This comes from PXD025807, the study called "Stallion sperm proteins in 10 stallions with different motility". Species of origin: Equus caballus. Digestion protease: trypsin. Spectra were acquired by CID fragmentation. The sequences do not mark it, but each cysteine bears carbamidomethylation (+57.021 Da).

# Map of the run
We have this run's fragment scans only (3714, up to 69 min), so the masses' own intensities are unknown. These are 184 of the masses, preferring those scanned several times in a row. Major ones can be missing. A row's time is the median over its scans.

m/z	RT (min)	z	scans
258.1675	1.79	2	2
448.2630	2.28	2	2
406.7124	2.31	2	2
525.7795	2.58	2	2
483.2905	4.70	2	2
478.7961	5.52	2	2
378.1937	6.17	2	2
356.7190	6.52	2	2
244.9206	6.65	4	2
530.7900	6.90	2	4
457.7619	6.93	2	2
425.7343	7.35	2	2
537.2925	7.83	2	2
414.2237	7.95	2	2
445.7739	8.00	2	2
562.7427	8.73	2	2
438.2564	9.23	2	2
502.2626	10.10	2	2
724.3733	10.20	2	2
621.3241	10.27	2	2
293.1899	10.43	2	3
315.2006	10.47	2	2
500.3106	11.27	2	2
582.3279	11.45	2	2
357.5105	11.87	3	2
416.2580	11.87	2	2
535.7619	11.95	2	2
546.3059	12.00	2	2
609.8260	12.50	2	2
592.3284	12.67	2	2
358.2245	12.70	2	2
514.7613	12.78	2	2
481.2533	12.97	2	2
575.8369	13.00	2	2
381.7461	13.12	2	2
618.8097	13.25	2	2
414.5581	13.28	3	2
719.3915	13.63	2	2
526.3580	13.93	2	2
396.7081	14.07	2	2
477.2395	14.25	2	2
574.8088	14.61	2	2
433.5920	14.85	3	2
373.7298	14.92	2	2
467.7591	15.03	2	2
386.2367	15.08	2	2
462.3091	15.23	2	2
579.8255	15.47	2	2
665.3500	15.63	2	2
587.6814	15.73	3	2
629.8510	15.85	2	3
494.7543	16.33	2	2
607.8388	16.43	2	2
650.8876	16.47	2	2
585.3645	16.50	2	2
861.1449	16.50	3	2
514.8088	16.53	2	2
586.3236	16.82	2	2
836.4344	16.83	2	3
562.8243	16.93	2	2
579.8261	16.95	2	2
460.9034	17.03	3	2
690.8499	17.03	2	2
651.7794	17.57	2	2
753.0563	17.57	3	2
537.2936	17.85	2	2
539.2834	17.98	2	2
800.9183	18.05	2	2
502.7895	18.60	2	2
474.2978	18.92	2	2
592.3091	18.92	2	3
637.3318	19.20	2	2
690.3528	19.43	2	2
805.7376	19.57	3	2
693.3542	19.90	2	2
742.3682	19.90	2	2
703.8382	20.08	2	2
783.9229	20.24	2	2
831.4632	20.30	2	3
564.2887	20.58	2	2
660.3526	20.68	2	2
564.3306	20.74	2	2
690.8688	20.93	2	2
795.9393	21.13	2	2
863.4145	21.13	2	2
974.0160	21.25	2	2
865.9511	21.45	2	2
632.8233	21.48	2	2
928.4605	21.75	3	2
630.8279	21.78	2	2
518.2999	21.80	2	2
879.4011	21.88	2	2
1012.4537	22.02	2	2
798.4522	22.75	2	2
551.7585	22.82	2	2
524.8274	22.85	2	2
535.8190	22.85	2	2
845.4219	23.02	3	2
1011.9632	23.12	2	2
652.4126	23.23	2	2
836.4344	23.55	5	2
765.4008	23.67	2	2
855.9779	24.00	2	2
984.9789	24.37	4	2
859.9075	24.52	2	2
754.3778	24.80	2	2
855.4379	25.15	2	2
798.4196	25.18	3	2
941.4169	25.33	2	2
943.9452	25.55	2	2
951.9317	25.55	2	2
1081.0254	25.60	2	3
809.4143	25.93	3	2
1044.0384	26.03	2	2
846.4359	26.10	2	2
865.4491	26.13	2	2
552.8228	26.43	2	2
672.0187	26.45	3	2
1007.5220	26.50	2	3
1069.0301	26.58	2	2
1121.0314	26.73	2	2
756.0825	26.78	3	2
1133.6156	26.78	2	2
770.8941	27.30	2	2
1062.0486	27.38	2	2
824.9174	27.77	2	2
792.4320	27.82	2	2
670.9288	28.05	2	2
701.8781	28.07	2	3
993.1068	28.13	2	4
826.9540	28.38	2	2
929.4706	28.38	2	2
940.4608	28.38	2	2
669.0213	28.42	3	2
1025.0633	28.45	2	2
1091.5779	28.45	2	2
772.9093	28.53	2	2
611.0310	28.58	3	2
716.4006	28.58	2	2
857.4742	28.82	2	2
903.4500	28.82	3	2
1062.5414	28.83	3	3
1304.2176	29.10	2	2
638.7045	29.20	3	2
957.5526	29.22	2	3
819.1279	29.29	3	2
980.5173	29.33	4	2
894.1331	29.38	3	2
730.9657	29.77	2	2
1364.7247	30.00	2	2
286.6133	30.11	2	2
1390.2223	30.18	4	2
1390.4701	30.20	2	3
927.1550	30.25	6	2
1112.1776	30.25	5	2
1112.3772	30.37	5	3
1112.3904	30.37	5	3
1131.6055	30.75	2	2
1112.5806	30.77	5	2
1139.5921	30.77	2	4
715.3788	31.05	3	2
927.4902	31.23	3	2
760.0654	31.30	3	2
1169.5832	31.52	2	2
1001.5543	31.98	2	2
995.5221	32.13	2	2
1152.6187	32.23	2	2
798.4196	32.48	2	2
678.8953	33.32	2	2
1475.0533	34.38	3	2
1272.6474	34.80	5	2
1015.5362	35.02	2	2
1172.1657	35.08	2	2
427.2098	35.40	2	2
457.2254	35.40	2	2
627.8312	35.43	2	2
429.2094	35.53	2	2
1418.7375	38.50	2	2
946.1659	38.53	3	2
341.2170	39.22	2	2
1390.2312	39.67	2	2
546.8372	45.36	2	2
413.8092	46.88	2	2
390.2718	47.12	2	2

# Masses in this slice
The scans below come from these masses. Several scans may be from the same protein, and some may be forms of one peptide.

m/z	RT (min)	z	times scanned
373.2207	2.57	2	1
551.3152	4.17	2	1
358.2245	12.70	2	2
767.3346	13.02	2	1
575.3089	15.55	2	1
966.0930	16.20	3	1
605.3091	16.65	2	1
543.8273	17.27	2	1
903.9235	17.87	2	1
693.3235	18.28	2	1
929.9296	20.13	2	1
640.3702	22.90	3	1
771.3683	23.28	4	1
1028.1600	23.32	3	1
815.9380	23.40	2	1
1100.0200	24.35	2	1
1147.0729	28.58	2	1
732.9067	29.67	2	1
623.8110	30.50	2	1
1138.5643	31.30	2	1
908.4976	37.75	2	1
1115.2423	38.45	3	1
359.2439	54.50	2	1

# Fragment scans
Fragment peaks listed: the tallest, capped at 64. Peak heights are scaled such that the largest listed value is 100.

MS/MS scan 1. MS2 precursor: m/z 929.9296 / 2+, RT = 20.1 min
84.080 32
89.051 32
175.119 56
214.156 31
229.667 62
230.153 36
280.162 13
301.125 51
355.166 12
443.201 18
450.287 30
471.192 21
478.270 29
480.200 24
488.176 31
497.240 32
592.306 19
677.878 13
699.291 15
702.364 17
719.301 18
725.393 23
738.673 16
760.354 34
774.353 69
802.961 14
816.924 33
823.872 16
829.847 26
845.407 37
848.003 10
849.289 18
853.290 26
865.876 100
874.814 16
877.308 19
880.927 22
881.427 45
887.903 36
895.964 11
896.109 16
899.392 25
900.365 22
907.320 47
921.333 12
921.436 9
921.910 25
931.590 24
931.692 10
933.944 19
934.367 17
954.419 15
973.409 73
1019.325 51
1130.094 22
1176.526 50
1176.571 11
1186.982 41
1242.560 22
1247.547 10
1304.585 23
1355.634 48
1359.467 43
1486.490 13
Candidate sequences:
1. KEDMILDCELNWHR: 0.99
Annotated peaks: [(84.080, "imm(K-NH3)"), (175.119, "y1"), (230.153, "a2"), (355.166, "b3-H2O"), (725.393, "y5"), (774.353, "b12++"), (845.407, "b7"), (865.876, "y13++"), (921.436, "p-NH3++"), (1242.560, "y9"), (1247.547, "b10"), (1355.634, "y10")]

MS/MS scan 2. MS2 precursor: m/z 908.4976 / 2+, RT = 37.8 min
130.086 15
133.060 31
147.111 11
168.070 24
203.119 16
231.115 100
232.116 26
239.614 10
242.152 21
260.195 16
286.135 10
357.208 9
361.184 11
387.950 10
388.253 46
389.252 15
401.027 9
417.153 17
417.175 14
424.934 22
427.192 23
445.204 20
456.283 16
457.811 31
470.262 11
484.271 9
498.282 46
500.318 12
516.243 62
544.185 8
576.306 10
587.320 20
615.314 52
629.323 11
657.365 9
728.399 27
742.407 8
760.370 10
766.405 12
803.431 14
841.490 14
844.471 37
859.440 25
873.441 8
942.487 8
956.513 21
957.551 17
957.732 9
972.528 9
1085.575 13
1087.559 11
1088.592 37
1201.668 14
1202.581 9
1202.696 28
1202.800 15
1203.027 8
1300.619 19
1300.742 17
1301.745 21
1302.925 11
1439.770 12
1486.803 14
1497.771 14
Candidate sequences:
1. MVVDAVIMLDDLLQLK: 0.99
Annotated peaks: [(130.086, "y1-NH3"), (147.111, "y1"), (203.119, "a2"), (231.115, "b2"), (260.195, "y2"), (286.135, "int(VDA)"), (388.253, "y3"), (427.192, "b4-H2O"), (445.204, "b4"), (516.243, "b5"), (587.320, "a6"), (615.314, "b6"), (728.399, "b7"), (844.471, "y7"), (859.440, "b8"), (957.551, "y8"), (972.528, "b9"), (1087.559, "b10"), (1088.592, "y9"), (1201.668, "y10"), (1202.581, "b11"), (1300.742, "y11"), (1301.745, "y11 M+1"), (1486.803, "y13")]

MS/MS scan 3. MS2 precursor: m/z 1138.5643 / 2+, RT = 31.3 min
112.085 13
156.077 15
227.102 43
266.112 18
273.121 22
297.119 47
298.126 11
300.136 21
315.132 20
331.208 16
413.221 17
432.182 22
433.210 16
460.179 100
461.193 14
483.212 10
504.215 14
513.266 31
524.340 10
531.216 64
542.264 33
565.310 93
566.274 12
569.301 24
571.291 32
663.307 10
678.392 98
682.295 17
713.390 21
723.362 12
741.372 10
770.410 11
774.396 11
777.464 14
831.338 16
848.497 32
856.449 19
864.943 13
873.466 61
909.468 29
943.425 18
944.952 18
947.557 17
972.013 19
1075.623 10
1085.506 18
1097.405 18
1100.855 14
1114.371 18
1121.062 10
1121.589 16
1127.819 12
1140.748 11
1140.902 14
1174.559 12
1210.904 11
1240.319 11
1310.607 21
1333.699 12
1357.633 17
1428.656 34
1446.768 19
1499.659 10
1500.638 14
Candidate sequences:
1. (pyro)-QGQYAPMAIEEQVAVIYAGVR: 0.99
Annotated peaks: [(297.119, "b3"), (300.136, "int(APM)"), (331.208, "y3"), (413.221, "int(PMAI)"), (460.179, "b4"), (531.216, "b5"), (542.264, "int(PMAIE)"), (565.310, "y5"), (678.392, "y6"), (777.464, "y7"), (848.497, "y8"), (864.943, "y16-NH3++"), (873.466, "y16++"), (943.425, "b9"), (947.557, "y9"), (1075.623, "y10"), (1333.699, "y12"), (1428.656, "b13"), (1446.768, "y13"), (1499.659, "b14")]

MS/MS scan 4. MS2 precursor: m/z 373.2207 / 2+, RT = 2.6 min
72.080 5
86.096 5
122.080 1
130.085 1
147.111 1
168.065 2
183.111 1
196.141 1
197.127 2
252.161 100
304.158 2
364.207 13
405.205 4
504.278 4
Candidate sequences:
1. LVGAAASR via the M+1 peak: 0.40
2. something unlisted: 0.60
Annotated peaks: [(72.080, "imm(V)"), (86.096, "imm(L/I)"), (364.207, "p-NH3++")]

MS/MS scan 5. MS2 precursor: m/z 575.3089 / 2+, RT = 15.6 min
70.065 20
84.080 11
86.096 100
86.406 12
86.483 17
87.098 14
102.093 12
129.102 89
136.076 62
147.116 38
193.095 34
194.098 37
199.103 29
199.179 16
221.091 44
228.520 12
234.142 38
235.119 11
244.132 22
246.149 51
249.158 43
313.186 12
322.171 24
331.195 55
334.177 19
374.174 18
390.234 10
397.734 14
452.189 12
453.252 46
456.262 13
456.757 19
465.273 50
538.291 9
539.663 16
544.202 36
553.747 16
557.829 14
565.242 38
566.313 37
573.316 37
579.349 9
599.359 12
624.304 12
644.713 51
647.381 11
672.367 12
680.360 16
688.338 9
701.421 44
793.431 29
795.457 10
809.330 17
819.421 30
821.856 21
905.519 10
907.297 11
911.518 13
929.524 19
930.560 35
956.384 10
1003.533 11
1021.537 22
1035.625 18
Candidate sequences:
1. GYLDKLEPSK: 0.99
Annotated peaks: [(70.065, "imm(P)"), (84.080, "imm(K-NH3)"), (86.096, "imm(L/I)"), (87.098, "imm(L/I) M+1"), (129.102, "y1-H2O"), (136.076, "imm(Y)"), (147.116, "y1"), (193.095, "a2"), (221.091, "b2"), (234.142, "y2"), (313.186, "y3-H2O"), (331.195, "y3"), (334.177, "b3"), (456.262, "y8-H2O++"), (456.757, "y8-NH3++"), (465.273, "y8++"), (538.291, "y9-NH3++"), (566.313, "p-H2O++"), (573.316, "y5"), (672.367, "b6-H2O"), (701.421, "y6"), (819.421, "b7"), (911.518, "y8-H2O"), (929.524, "y8")]

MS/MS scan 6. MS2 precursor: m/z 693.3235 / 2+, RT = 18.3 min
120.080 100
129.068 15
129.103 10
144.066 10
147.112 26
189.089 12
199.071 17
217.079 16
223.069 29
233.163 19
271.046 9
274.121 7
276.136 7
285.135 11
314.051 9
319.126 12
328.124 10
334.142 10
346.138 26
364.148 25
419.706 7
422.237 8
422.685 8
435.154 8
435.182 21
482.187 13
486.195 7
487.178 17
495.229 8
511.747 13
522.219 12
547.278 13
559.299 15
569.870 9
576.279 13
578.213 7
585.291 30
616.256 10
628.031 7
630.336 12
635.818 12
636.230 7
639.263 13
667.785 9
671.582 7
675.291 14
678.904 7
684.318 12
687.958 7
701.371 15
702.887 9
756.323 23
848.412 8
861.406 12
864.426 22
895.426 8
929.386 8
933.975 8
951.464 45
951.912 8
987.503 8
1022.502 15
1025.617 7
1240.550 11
Candidate sequences:
1. DTFASYAAHFQK: 0.99
Annotated peaks: [(120.080, "imm(F)"), (129.103, "y1-H2O"), (147.112, "y1"), (189.089, "a2"), (199.071, "b2-H2O"), (217.079, "b2"), (276.136, "int(FQ)"), (285.135, "int(HF)"), (346.138, "b3-H2O"), (364.148, "b3"), (422.237, "y3"), (435.182, "b4"), (511.747, "y9++"), (522.219, "b5"), (559.299, "y4"), (576.279, "y10-H2O++"), (585.291, "y10++"), (630.336, "y5"), (635.818, "y11++"), (684.318, "p-H2O++"), (701.371, "y6"), (756.323, "b7"), (864.426, "y7"), (951.464, "y8"), (1022.502, "y9")]

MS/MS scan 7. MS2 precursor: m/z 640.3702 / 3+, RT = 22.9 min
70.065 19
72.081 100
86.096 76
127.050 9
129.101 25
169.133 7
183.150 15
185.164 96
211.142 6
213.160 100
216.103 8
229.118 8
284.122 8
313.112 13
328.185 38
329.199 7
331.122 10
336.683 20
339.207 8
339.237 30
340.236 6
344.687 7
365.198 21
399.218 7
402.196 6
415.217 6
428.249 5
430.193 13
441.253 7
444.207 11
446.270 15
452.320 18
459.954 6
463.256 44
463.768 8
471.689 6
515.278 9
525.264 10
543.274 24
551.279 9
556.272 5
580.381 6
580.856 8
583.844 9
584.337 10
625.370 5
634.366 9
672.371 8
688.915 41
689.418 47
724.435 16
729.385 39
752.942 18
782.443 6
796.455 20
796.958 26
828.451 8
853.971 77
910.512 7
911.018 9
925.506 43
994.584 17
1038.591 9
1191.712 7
Candidate sequences:
1. VLDSGAPIKIPVGPETLGR: 0.99
Annotated peaks: [(70.065, "imm(P)"), (72.081, "imm(V)"), (86.096, "imm(L/I)"), (183.150, "int(PI-CO)"), (185.164, "a2"), (211.142, "int(PI)"), (213.160, "b2"), (229.118, "int(LD)"), (284.122, "int(GPE)"), (328.185, "b3"), (331.122, "int(DSGA)"), (336.683, "y6++"), (339.237, "int(PIK)"), (365.198, "y7++"), (415.217, "b4"), (441.253, "b9++"), (446.270, "y4"), (452.320, "int(PIKI)"), (463.256, "y9++"), (515.278, "a6"), (525.264, "b6-H2O"), (543.274, "b6"), (583.844, "y11++"), (634.366, "p-H2O+++"), (672.371, "y6"), (688.915, "y13++"), (689.418, "y13++ M+1"), (724.435, "y14++"), (729.385, "y7"), (752.942, "y15++"), (796.455, "y16++"), (796.958, "y16++ M+1"), (828.451, "y8"), (853.971, "y17++"), (910.512, "y18++"), (911.018, "y18++ M+1"), (925.506, "y9"), (994.584, "b10"), (1038.591, "y10")]

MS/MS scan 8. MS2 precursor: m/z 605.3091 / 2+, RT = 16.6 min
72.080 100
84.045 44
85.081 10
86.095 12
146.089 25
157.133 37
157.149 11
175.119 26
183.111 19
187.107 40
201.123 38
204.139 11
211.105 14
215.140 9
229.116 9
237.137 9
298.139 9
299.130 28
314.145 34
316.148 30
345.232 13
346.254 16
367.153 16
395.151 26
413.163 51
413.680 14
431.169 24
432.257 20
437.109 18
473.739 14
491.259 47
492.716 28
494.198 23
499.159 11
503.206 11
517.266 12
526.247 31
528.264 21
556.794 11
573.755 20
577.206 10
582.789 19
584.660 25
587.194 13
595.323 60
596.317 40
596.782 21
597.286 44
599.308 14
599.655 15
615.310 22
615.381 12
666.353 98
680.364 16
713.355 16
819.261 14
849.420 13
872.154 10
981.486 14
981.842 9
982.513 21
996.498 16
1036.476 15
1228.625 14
Candidate sequences:
1. EVSDLAYSGIR: 0.99
Annotated peaks: [(72.080, "imm(V)"), (84.045, "imm(E-H2O)"), (86.095, "imm(L/I)"), (175.119, "y1"), (187.107, "int(VS)"), (201.123, "a2"), (211.105, "b2-H2O"), (229.116, "b2"), (298.139, "b3-H2O"), (316.148, "b3"), (413.163, "b4-H2O"), (432.257, "y4"), (491.259, "y9++"), (526.247, "b5-H2O"), (595.323, "y5"), (597.286, "b6-H2O"), (615.310, "b6"), (666.353, "y6"), (981.486, "y9")]

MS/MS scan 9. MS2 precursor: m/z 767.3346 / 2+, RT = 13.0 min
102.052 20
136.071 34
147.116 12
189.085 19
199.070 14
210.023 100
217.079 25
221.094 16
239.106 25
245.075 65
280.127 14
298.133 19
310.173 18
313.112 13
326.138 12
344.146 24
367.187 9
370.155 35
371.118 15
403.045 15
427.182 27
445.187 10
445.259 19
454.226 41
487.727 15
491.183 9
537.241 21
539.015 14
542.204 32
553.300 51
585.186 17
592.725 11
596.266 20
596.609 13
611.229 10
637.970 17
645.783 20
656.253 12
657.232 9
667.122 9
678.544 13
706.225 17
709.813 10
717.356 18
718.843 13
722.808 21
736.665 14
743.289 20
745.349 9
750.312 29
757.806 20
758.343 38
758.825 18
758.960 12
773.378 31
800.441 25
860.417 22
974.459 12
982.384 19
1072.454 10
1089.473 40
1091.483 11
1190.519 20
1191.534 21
Candidate sequences:
1. EDVTDNSGYVSGYK: 0.99
Annotated peaks: [(147.116, "y1"), (217.079, "a2"), (245.075, "b2"), (310.173, "y2"), (326.138, "b3-H2O"), (344.146, "b3"), (427.182, "b4-H2O"), (445.187, "b4"), (454.226, "y4"), (487.727, "y9++"), (542.204, "b5-H2O"), (553.300, "y5"), (656.253, "b6-H2O"), (657.232, "b6-NH3"), (743.289, "b7-H2O"), (758.343, "p-H2O++"), (758.825, "p-NH3++"), (773.378, "y7"), (860.417, "y8"), (974.459, "y9"), (1072.454, "y10-NH3"), (1089.473, "y10"), (1190.519, "y11")]

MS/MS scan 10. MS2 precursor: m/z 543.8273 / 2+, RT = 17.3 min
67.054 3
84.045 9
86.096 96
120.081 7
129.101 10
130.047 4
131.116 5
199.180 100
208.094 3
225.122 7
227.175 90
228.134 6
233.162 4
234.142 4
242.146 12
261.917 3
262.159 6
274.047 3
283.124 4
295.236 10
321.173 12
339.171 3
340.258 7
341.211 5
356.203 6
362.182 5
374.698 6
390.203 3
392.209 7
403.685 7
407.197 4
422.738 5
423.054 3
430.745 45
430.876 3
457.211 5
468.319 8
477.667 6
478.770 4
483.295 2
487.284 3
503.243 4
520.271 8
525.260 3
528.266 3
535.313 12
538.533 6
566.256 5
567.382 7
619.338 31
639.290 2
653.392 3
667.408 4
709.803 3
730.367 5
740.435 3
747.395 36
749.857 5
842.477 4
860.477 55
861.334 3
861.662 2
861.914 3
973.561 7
Candidate sequences:
1. LLLQVQASSK: 0.99
Annotated peaks: [(84.045, "imm(Q-NH3)"), (86.096, "imm(L/I)"), (129.101, "y1-H2O"), (199.180, "a2"), (227.175, "b2"), (228.134, "int(QV)"), (234.142, "y2"), (321.173, "y3"), (340.258, "b3"), (392.209, "y4"), (430.745, "y8++"), (468.319, "b4"), (478.770, "y9-NH3++"), (487.284, "y9++"), (503.243, "y5-NH3"), (520.271, "y5"), (535.313, "p-NH3++"), (567.382, "b5"), (619.338, "y6"), (730.367, "y7-NH3"), (747.395, "y7"), (842.477, "y8-H2O"), (860.477, "y8"), (973.561, "y9")]

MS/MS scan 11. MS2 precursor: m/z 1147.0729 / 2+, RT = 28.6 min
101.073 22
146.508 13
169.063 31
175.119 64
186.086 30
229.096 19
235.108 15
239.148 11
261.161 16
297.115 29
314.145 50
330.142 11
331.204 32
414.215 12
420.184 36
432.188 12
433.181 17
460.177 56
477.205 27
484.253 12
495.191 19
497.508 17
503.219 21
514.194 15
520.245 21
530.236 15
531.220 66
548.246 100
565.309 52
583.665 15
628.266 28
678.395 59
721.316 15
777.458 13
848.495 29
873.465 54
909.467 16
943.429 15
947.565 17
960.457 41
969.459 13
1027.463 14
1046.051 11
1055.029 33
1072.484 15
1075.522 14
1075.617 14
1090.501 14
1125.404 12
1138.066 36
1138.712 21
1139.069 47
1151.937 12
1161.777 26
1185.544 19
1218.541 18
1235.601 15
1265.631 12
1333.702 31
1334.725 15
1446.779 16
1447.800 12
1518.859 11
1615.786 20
Relative to scan 3, the neutral mass is about 17.02 Da heavier. The peaks in common include scan 3's y6, y7, y8, y9, y10, y12, y13 and y16++. Shifted by that mass: scan 3's b3 to 314.145, b4 to 477.205, b5 to 548.246, b9 to 960.457.
Candidate sequences:
1. QGQYAPMAIEEQVAVIYAGVR: 0.90
Annotated peaks: [(101.073, "a1"), (169.063, "b2-NH3"), (175.119, "y1"), (186.086, "b2"), (235.108, "int(YA)"), (297.115, "b3-NH3"), (314.145, "b3"), (331.204, "y3"), (420.184, "int(GQYA)"), (460.177, "b4-NH3"), (477.205, "b4"), (530.236, "b5-H2O"), (531.220, "b5-NH3"), (548.246, "b5"), (565.309, "y5"), (628.266, "b6-NH3"), (678.395, "y6"), (777.458, "y7"), (848.495, "y8"), (873.465, "y16++"), (943.429, "b9-NH3"), (947.565, "y9"), (960.457, "b9"), (1072.484, "b10-NH3"), (1075.617, "y10"), (1138.066, "p-H2O++"), (1218.541, "b11"), (1333.702, "y12"), (1446.779, "y13"), (1615.786, "b15")]

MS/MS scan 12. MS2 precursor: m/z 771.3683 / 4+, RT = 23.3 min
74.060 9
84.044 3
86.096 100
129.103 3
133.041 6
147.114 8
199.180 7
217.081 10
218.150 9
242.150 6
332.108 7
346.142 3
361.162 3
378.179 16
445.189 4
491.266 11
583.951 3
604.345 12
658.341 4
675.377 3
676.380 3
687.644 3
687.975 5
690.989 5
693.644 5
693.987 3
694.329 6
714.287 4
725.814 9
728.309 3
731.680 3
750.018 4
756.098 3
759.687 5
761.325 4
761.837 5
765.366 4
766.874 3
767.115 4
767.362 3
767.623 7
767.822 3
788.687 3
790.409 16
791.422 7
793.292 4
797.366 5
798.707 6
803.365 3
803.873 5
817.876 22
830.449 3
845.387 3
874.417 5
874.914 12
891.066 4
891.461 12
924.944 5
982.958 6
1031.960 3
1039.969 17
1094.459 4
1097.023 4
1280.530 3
Candidate sequences:
1. LQDKNHCHVACSALLTDDLTDAIICAK: 0.99
Annotated peaks: [(74.060, "y1++"), (84.044, "imm(Q-NH3)"), (86.096, "imm(L/I)"), (129.103, "y1-H2O"), (133.041, "imm(C(cam))"), (147.114, "y1"), (217.081, "int(TD)"), (218.150, "y2"), (242.150, "b2"), (332.108, "int(TDD)"), (378.179, "y3"), (445.189, "int(LTDD)"), (491.266, "y4"), (604.345, "y5"), (675.377, "y6"), (693.644, "b18+++"), (725.814, "b12++"), (761.325, "b13++"), (766.874, "p-H2O++++"), (767.115, "p-NH3++++"), (767.362, "p-NH3++++ M+1"), (790.409, "y7"), (803.365, "b21+++"), (817.876, "b14++"), (874.417, "b15++"), (891.461, "y8"), (924.944, "b16++"), (1039.969, "b18++")]

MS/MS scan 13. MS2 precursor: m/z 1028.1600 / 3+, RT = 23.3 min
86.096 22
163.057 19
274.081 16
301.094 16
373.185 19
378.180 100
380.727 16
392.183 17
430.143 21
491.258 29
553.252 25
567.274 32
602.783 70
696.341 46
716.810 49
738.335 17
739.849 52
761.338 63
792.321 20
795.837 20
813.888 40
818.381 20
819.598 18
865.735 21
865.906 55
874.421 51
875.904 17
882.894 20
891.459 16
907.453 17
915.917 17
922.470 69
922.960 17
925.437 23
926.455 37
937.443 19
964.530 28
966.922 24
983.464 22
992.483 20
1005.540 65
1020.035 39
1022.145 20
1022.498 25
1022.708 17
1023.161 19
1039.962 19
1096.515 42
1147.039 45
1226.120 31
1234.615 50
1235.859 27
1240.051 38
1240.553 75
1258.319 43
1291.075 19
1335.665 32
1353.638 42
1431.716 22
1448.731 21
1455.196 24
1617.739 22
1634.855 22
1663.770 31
The same neutral mass as scan 12, in a different charge state and at about the same time. Shared peaks include scan 12's b13++, b15++, y3 and y8.
Candidate sequences:
1. LQDKNHCHVACSALLTDDLTDAIICAK: 0.90
Annotated peaks: [(86.096, "imm(L/I)"), (378.180, "y3"), (716.810, "b12-H2O++"), (761.338, "b13++"), (865.906, "b15-NH3++"), (874.421, "b15++"), (891.459, "y8"), (1096.515, "b19++"), (1147.039, "b20++"), (1431.716, "y13-NH3"), (1448.731, "y13"), (1617.739, "b14-NH3")]

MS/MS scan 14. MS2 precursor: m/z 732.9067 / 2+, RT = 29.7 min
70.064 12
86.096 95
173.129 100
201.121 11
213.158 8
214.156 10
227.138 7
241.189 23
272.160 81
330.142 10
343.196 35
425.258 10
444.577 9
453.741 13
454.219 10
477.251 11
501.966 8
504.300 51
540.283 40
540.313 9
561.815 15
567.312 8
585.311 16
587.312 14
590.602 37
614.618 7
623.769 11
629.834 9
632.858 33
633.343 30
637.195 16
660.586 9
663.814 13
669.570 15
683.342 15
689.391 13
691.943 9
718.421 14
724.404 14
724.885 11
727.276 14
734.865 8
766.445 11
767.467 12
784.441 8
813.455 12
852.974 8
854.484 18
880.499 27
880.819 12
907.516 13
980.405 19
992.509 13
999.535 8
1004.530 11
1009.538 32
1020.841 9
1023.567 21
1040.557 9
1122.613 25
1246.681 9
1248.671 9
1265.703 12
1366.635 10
Candidate sequences:
1. SLAALENIIDHLR: 0.99
Annotated peaks: [(86.096, "imm(L/I)"), (173.129, "a2"), (201.121, "b2"), (272.160, "b3"), (343.196, "b4"), (425.258, "y3"), (540.283, "y4"), (561.815, "y9++"), (567.312, "b6-H2O"), (585.311, "b6"), (632.858, "y11++"), (689.391, "y12++"), (724.404, "p-NH3++"), (766.445, "y6"), (880.499, "y7"), (907.516, "b9-H2O"), (992.509, "y8-NH3"), (1009.538, "y8"), (1040.557, "b10"), (1122.613, "y9"), (1246.681, "y11-H2O")]

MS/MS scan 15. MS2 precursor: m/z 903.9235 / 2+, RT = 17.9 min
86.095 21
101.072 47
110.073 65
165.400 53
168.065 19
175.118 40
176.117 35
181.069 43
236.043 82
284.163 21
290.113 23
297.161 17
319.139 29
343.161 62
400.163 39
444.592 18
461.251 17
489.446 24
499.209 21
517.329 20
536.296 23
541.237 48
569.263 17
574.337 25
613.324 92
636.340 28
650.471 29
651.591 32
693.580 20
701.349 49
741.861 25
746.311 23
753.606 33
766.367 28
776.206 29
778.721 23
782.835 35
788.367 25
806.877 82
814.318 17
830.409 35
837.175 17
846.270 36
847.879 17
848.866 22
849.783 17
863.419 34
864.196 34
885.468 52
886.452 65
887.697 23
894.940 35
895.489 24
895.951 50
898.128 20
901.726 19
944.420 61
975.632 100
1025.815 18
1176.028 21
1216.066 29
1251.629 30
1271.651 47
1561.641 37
Candidate sequences: unassigned

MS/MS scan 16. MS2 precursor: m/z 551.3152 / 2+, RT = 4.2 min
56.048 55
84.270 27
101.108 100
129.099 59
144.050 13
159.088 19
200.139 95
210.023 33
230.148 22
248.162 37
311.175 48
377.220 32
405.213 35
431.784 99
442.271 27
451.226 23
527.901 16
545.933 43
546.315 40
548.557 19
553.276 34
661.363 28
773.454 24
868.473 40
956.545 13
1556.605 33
Candidate sequences:
1. AKELNALQSK: 0.99
Annotated peaks: [(101.108, "imm(K)"), (200.139, "b2"), (311.175, "b3-H2O"), (442.271, "b4"), (546.315, "y5"), (773.454, "y7"), (868.473, "b8")]

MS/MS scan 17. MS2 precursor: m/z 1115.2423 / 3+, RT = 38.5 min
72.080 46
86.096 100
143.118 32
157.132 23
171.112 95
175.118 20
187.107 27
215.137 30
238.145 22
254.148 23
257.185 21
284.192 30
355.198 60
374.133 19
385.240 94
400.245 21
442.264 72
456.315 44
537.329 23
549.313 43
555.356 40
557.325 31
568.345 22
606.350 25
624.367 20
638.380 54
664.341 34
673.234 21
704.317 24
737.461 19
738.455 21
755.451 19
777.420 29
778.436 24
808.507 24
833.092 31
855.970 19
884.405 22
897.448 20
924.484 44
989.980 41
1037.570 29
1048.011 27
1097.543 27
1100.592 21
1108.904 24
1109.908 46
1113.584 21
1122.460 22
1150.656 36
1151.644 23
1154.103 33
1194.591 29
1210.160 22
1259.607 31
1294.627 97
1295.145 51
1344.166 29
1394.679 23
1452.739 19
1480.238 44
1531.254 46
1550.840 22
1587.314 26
Candidate sequences:
1. VALTGLTVAEYFRDQEGQDVLLFIDNIFR via the M+1 peak: 0.50
2. VALTGLTVAEYFRDQEGQ(deam)DVLLFIDNIFR: 0.25
3. VALTGLTVAEYFRDQ(deam)EGQDVLLFIDNIFR: 0.10
4. something unlisted: 0.15
Annotated peaks for the leading candidate: [(72.080, "imm(V)"), (86.096, "imm(L/I)"), (143.118, "a2"), (171.112, "b2"), (175.118, "y1"), (215.137, "int(LT)"), (284.192, "b3"), (385.240, "b4"), (442.264, "b5"), (537.329, "b6-H2O"), (549.313, "y4"), (555.356, "b6"), (638.380, "b7-H2O"), (664.341, "y5"), (737.461, "b8-H2O"), (755.451, "b8"), (777.420, "y6"), (897.448, "b16++"), (924.484, "y7"), (989.980, "b18++"), (1037.570, "y8"), (1100.592, "b11-H2O"), (1108.904, "p-H2O+++"), (1150.656, "y9"), (1194.591, "y19++"), (1294.627, "y21++"), (1344.166, "y22++"), (1394.679, "y23++")]

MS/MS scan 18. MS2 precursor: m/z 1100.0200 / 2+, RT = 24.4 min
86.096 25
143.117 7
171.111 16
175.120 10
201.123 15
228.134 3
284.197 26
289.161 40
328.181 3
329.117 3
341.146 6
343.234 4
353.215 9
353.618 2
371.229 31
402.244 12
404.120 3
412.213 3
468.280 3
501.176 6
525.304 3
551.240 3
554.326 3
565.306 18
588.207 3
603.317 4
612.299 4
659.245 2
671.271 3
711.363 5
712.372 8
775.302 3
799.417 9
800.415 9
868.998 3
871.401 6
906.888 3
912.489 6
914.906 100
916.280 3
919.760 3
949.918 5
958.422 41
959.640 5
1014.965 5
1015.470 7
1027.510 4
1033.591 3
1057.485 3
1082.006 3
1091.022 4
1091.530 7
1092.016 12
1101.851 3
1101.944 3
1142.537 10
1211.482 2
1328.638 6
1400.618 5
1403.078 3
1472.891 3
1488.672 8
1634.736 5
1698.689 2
Candidate sequences:
1. AVISPGGECSVDDLSFYINR: 0.99
Annotated peaks: [(86.096, "imm(L/I)"), (143.117, "a2"), (171.111, "b2"), (175.120, "y1"), (201.123, "int(IS)"), (228.134, "int(IN)"), (284.197, "b3"), (289.161, "y2"), (341.146, "int(PGGE)"), (343.234, "a4"), (353.215, "b4-H2O"), (371.229, "b4"), (402.244, "y3"), (404.120, "int(GGEC)"), (468.280, "b5"), (501.176, "int(PGGEC)"), (525.304, "b6"), (565.306, "y4"), (588.207, "int(PGGECS)"), (612.299, "y10-H2O++"), (711.363, "b8"), (712.372, "y5"), (799.417, "y6"), (800.415, "y6 M+1"), (871.401, "b9"), (912.489, "y7"), (914.906, "y16++"), (949.918, "y17-NH3++"), (958.422, "b10"), (1014.965, "y18++"), (1015.470, "y18++ M+1"), (1027.510, "y8"), (1057.485, "b11"), (1091.022, "p-H2O++"), (1091.530, "p-H2O++ M+1"), (1142.537, "y9"), (1328.638, "y11"), (1400.618, "b14"), (1488.672, "y12"), (1634.736, "b16")]

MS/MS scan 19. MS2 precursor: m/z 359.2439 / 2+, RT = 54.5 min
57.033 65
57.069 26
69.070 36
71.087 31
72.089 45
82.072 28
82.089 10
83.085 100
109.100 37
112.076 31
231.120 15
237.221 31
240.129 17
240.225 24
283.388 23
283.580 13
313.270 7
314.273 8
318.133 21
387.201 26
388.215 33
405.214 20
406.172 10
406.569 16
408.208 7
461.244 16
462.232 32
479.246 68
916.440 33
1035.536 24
Candidate sequences: no reliable match

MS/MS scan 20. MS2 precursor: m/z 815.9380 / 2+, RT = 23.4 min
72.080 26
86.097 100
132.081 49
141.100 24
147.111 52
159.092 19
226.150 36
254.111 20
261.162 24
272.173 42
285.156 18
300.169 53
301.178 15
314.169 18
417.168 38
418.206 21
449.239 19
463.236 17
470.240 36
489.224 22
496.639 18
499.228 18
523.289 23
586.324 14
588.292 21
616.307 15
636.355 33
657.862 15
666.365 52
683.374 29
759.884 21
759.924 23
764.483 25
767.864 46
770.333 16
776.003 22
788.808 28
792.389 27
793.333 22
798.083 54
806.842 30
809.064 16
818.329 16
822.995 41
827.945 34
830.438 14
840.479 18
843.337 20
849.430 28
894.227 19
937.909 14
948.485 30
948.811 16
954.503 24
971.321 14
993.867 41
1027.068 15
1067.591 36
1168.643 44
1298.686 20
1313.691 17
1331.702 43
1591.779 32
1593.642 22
Candidate sequences:
1. LWYTLDRPPVGWK: 0.99
Annotated peaks: [(72.080, "imm(V)"), (86.097, "imm(L/I)"), (147.111, "y1"), (159.092, "imm(W)"), (272.173, "a2"), (300.169, "b2"), (463.236, "b3"), (586.324, "y5"), (666.365, "y11++"), (683.374, "y6"), (792.389, "b6"), (948.485, "b7"), (954.503, "y8"), (1067.591, "y9"), (1168.643, "y10"), (1298.686, "b11"), (1313.691, "y11-H2O"), (1331.702, "y11")]

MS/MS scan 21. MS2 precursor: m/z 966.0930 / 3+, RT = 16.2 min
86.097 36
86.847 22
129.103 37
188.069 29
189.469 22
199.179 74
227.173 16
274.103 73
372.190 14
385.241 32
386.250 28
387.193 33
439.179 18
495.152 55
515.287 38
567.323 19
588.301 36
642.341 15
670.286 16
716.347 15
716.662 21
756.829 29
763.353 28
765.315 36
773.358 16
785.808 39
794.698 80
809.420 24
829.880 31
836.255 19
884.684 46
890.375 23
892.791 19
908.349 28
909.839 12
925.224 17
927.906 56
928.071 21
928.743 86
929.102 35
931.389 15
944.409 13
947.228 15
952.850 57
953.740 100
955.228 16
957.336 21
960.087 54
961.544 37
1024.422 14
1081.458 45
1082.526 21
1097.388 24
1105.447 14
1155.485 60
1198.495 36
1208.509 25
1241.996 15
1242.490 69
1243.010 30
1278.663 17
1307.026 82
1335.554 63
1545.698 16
Candidate sequences:
1. LLGESSFNCDDISEGENKHSEPSTSR via the M+1 peak: 0.55
2. something unlisted: 0.45
Annotated peaks: [(86.097, "imm(L/I)"), (199.179, "a2"), (227.173, "b2"), (716.347, "b7-H2O"), (763.353, "y7"), (944.409, "y17++"), (960.087, "p-NH3+++"), (1024.422, "y18++"), (1081.458, "y19++"), (1105.447, "b10-H2O"), (1198.495, "y21++"), (1241.996, "y22++"), (1242.490, "y22++ M+1")]

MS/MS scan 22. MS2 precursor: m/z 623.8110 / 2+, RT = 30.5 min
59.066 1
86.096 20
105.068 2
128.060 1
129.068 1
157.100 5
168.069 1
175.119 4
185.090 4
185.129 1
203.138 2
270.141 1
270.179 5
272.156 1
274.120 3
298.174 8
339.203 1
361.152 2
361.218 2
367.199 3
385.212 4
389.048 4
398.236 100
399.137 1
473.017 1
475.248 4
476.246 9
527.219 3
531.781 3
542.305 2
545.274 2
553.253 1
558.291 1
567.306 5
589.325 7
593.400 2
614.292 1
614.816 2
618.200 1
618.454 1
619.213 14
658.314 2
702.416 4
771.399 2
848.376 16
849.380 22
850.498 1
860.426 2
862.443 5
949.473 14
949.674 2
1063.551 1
Candidate sequences: none found

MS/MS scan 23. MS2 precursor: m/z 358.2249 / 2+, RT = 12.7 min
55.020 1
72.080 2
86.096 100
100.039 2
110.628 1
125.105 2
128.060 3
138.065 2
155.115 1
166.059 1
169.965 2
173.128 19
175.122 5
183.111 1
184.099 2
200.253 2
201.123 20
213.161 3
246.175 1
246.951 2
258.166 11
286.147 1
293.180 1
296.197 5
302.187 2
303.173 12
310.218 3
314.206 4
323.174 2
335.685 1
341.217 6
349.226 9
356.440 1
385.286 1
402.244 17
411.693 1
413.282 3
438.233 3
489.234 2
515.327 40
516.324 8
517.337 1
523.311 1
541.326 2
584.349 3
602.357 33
Candidate sequences:
1. ISLGGLR: 0.20
2. LSLGIGR: 0.15
3. ISLLGGR: 0.10
4. something unlisted: 0.55
The evidence is split between these peptides.
Annotated peaks for the leading candidate: [(86.096, "imm(L/I)"), (173.128, "a2"), (175.122, "y1"), (183.111, "b2-H2O"), (201.123, "b2"), (258.166, "y5++"), (296.197, "b3-H2O"), (314.206, "b3"), (341.217, "int(LGGL)"), (349.226, "p-H2O++"), (402.244, "y4"), (515.327, "y5"), (541.326, "b6"), (584.349, "y6-H2O"), (602.357, "y6")]

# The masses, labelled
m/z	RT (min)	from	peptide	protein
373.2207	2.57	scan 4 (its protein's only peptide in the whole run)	LVGAAASR via the M+1 peak (only a guess)	HSPA9, if the peptide is right (rests on one peptide)
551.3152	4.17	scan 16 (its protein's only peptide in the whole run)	AKELNALQSK	Uncharacterized protein (A0A3Q2KZ83) (rests on one peptide)
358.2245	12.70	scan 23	ISLGGLR (only a guess)	-
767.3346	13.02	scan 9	EDVTDNSGYVSGYK	TPPP2
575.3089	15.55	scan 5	GYLDKLEPSK	ATP5F1A
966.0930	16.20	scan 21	LLGESSFNCDDISEGENKHSEPSTSR via the M+1 peak (uncertain)	AKAP4, if the peptide is right
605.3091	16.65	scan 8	EVSDLAYSGIR	BTB domain-containing protein (A0A3Q2ID94)
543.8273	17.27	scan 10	LLLQVQASSK	SLC25A31
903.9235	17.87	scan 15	unknown	-
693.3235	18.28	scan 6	DTFASYAAHFQK	IZUMO1
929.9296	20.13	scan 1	KEDMILDCELNWHR	IZUMO1
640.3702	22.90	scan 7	VLDSGAPIKIPVGPETLGR	ATP5F1B
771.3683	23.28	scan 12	LQDKNHCHVACSALLTDDLTDAIICAK	Lysozyme D1 (F7DXW1)
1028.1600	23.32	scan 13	LQDKNHCHVACSALLTDDLTDAIICAK	Lysozyme D1 (F7DXW1)
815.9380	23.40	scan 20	LWYTLDRPPVGWK	CYB5R2
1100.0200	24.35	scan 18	AVISPGGECSVDDLSFYINR	AKAP4
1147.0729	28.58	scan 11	QGQYAPMAIEEQVAVIYAGVR	ATP5F1A
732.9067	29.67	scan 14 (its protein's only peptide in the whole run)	SLAALENIIDHLR	Uncharacterized protein (A0A3Q2I1Z1) (rests on one peptide)
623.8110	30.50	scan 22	unknown	-
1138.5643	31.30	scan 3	(pyro)-QGQYAPMAIEEQVAVIYAGVR	ATP5F1A
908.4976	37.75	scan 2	MVVDAVIMLDDLLQLK	CCT7
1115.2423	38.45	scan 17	VALTGLTVAEYFRDQEGQDVLLFIDNIFR via the M+1 peak (modification uncertain)	ATP5F1B
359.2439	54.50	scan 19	unknown	-

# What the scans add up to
- Scans 1 and 6: 2 peptides of Izumo sperm-oocyte fusion 1 (IZUMO1, A0A3Q2KUM8). These scans cover residues 120-131 and 175-188 of its 358 residues.
- Scans 3, 5 and 11: 2 peptides of ATP synthase subunit alpha (ATP5F1A, F6XUJ2). These scans cover residues 473-503 of its 553 residues.
- Scans 7 and 17: 2 peptides of ATP synthase subunit beta (ATP5F1B, F6U187). These scans cover residues 125-143 and 282-310 of its 487 residues.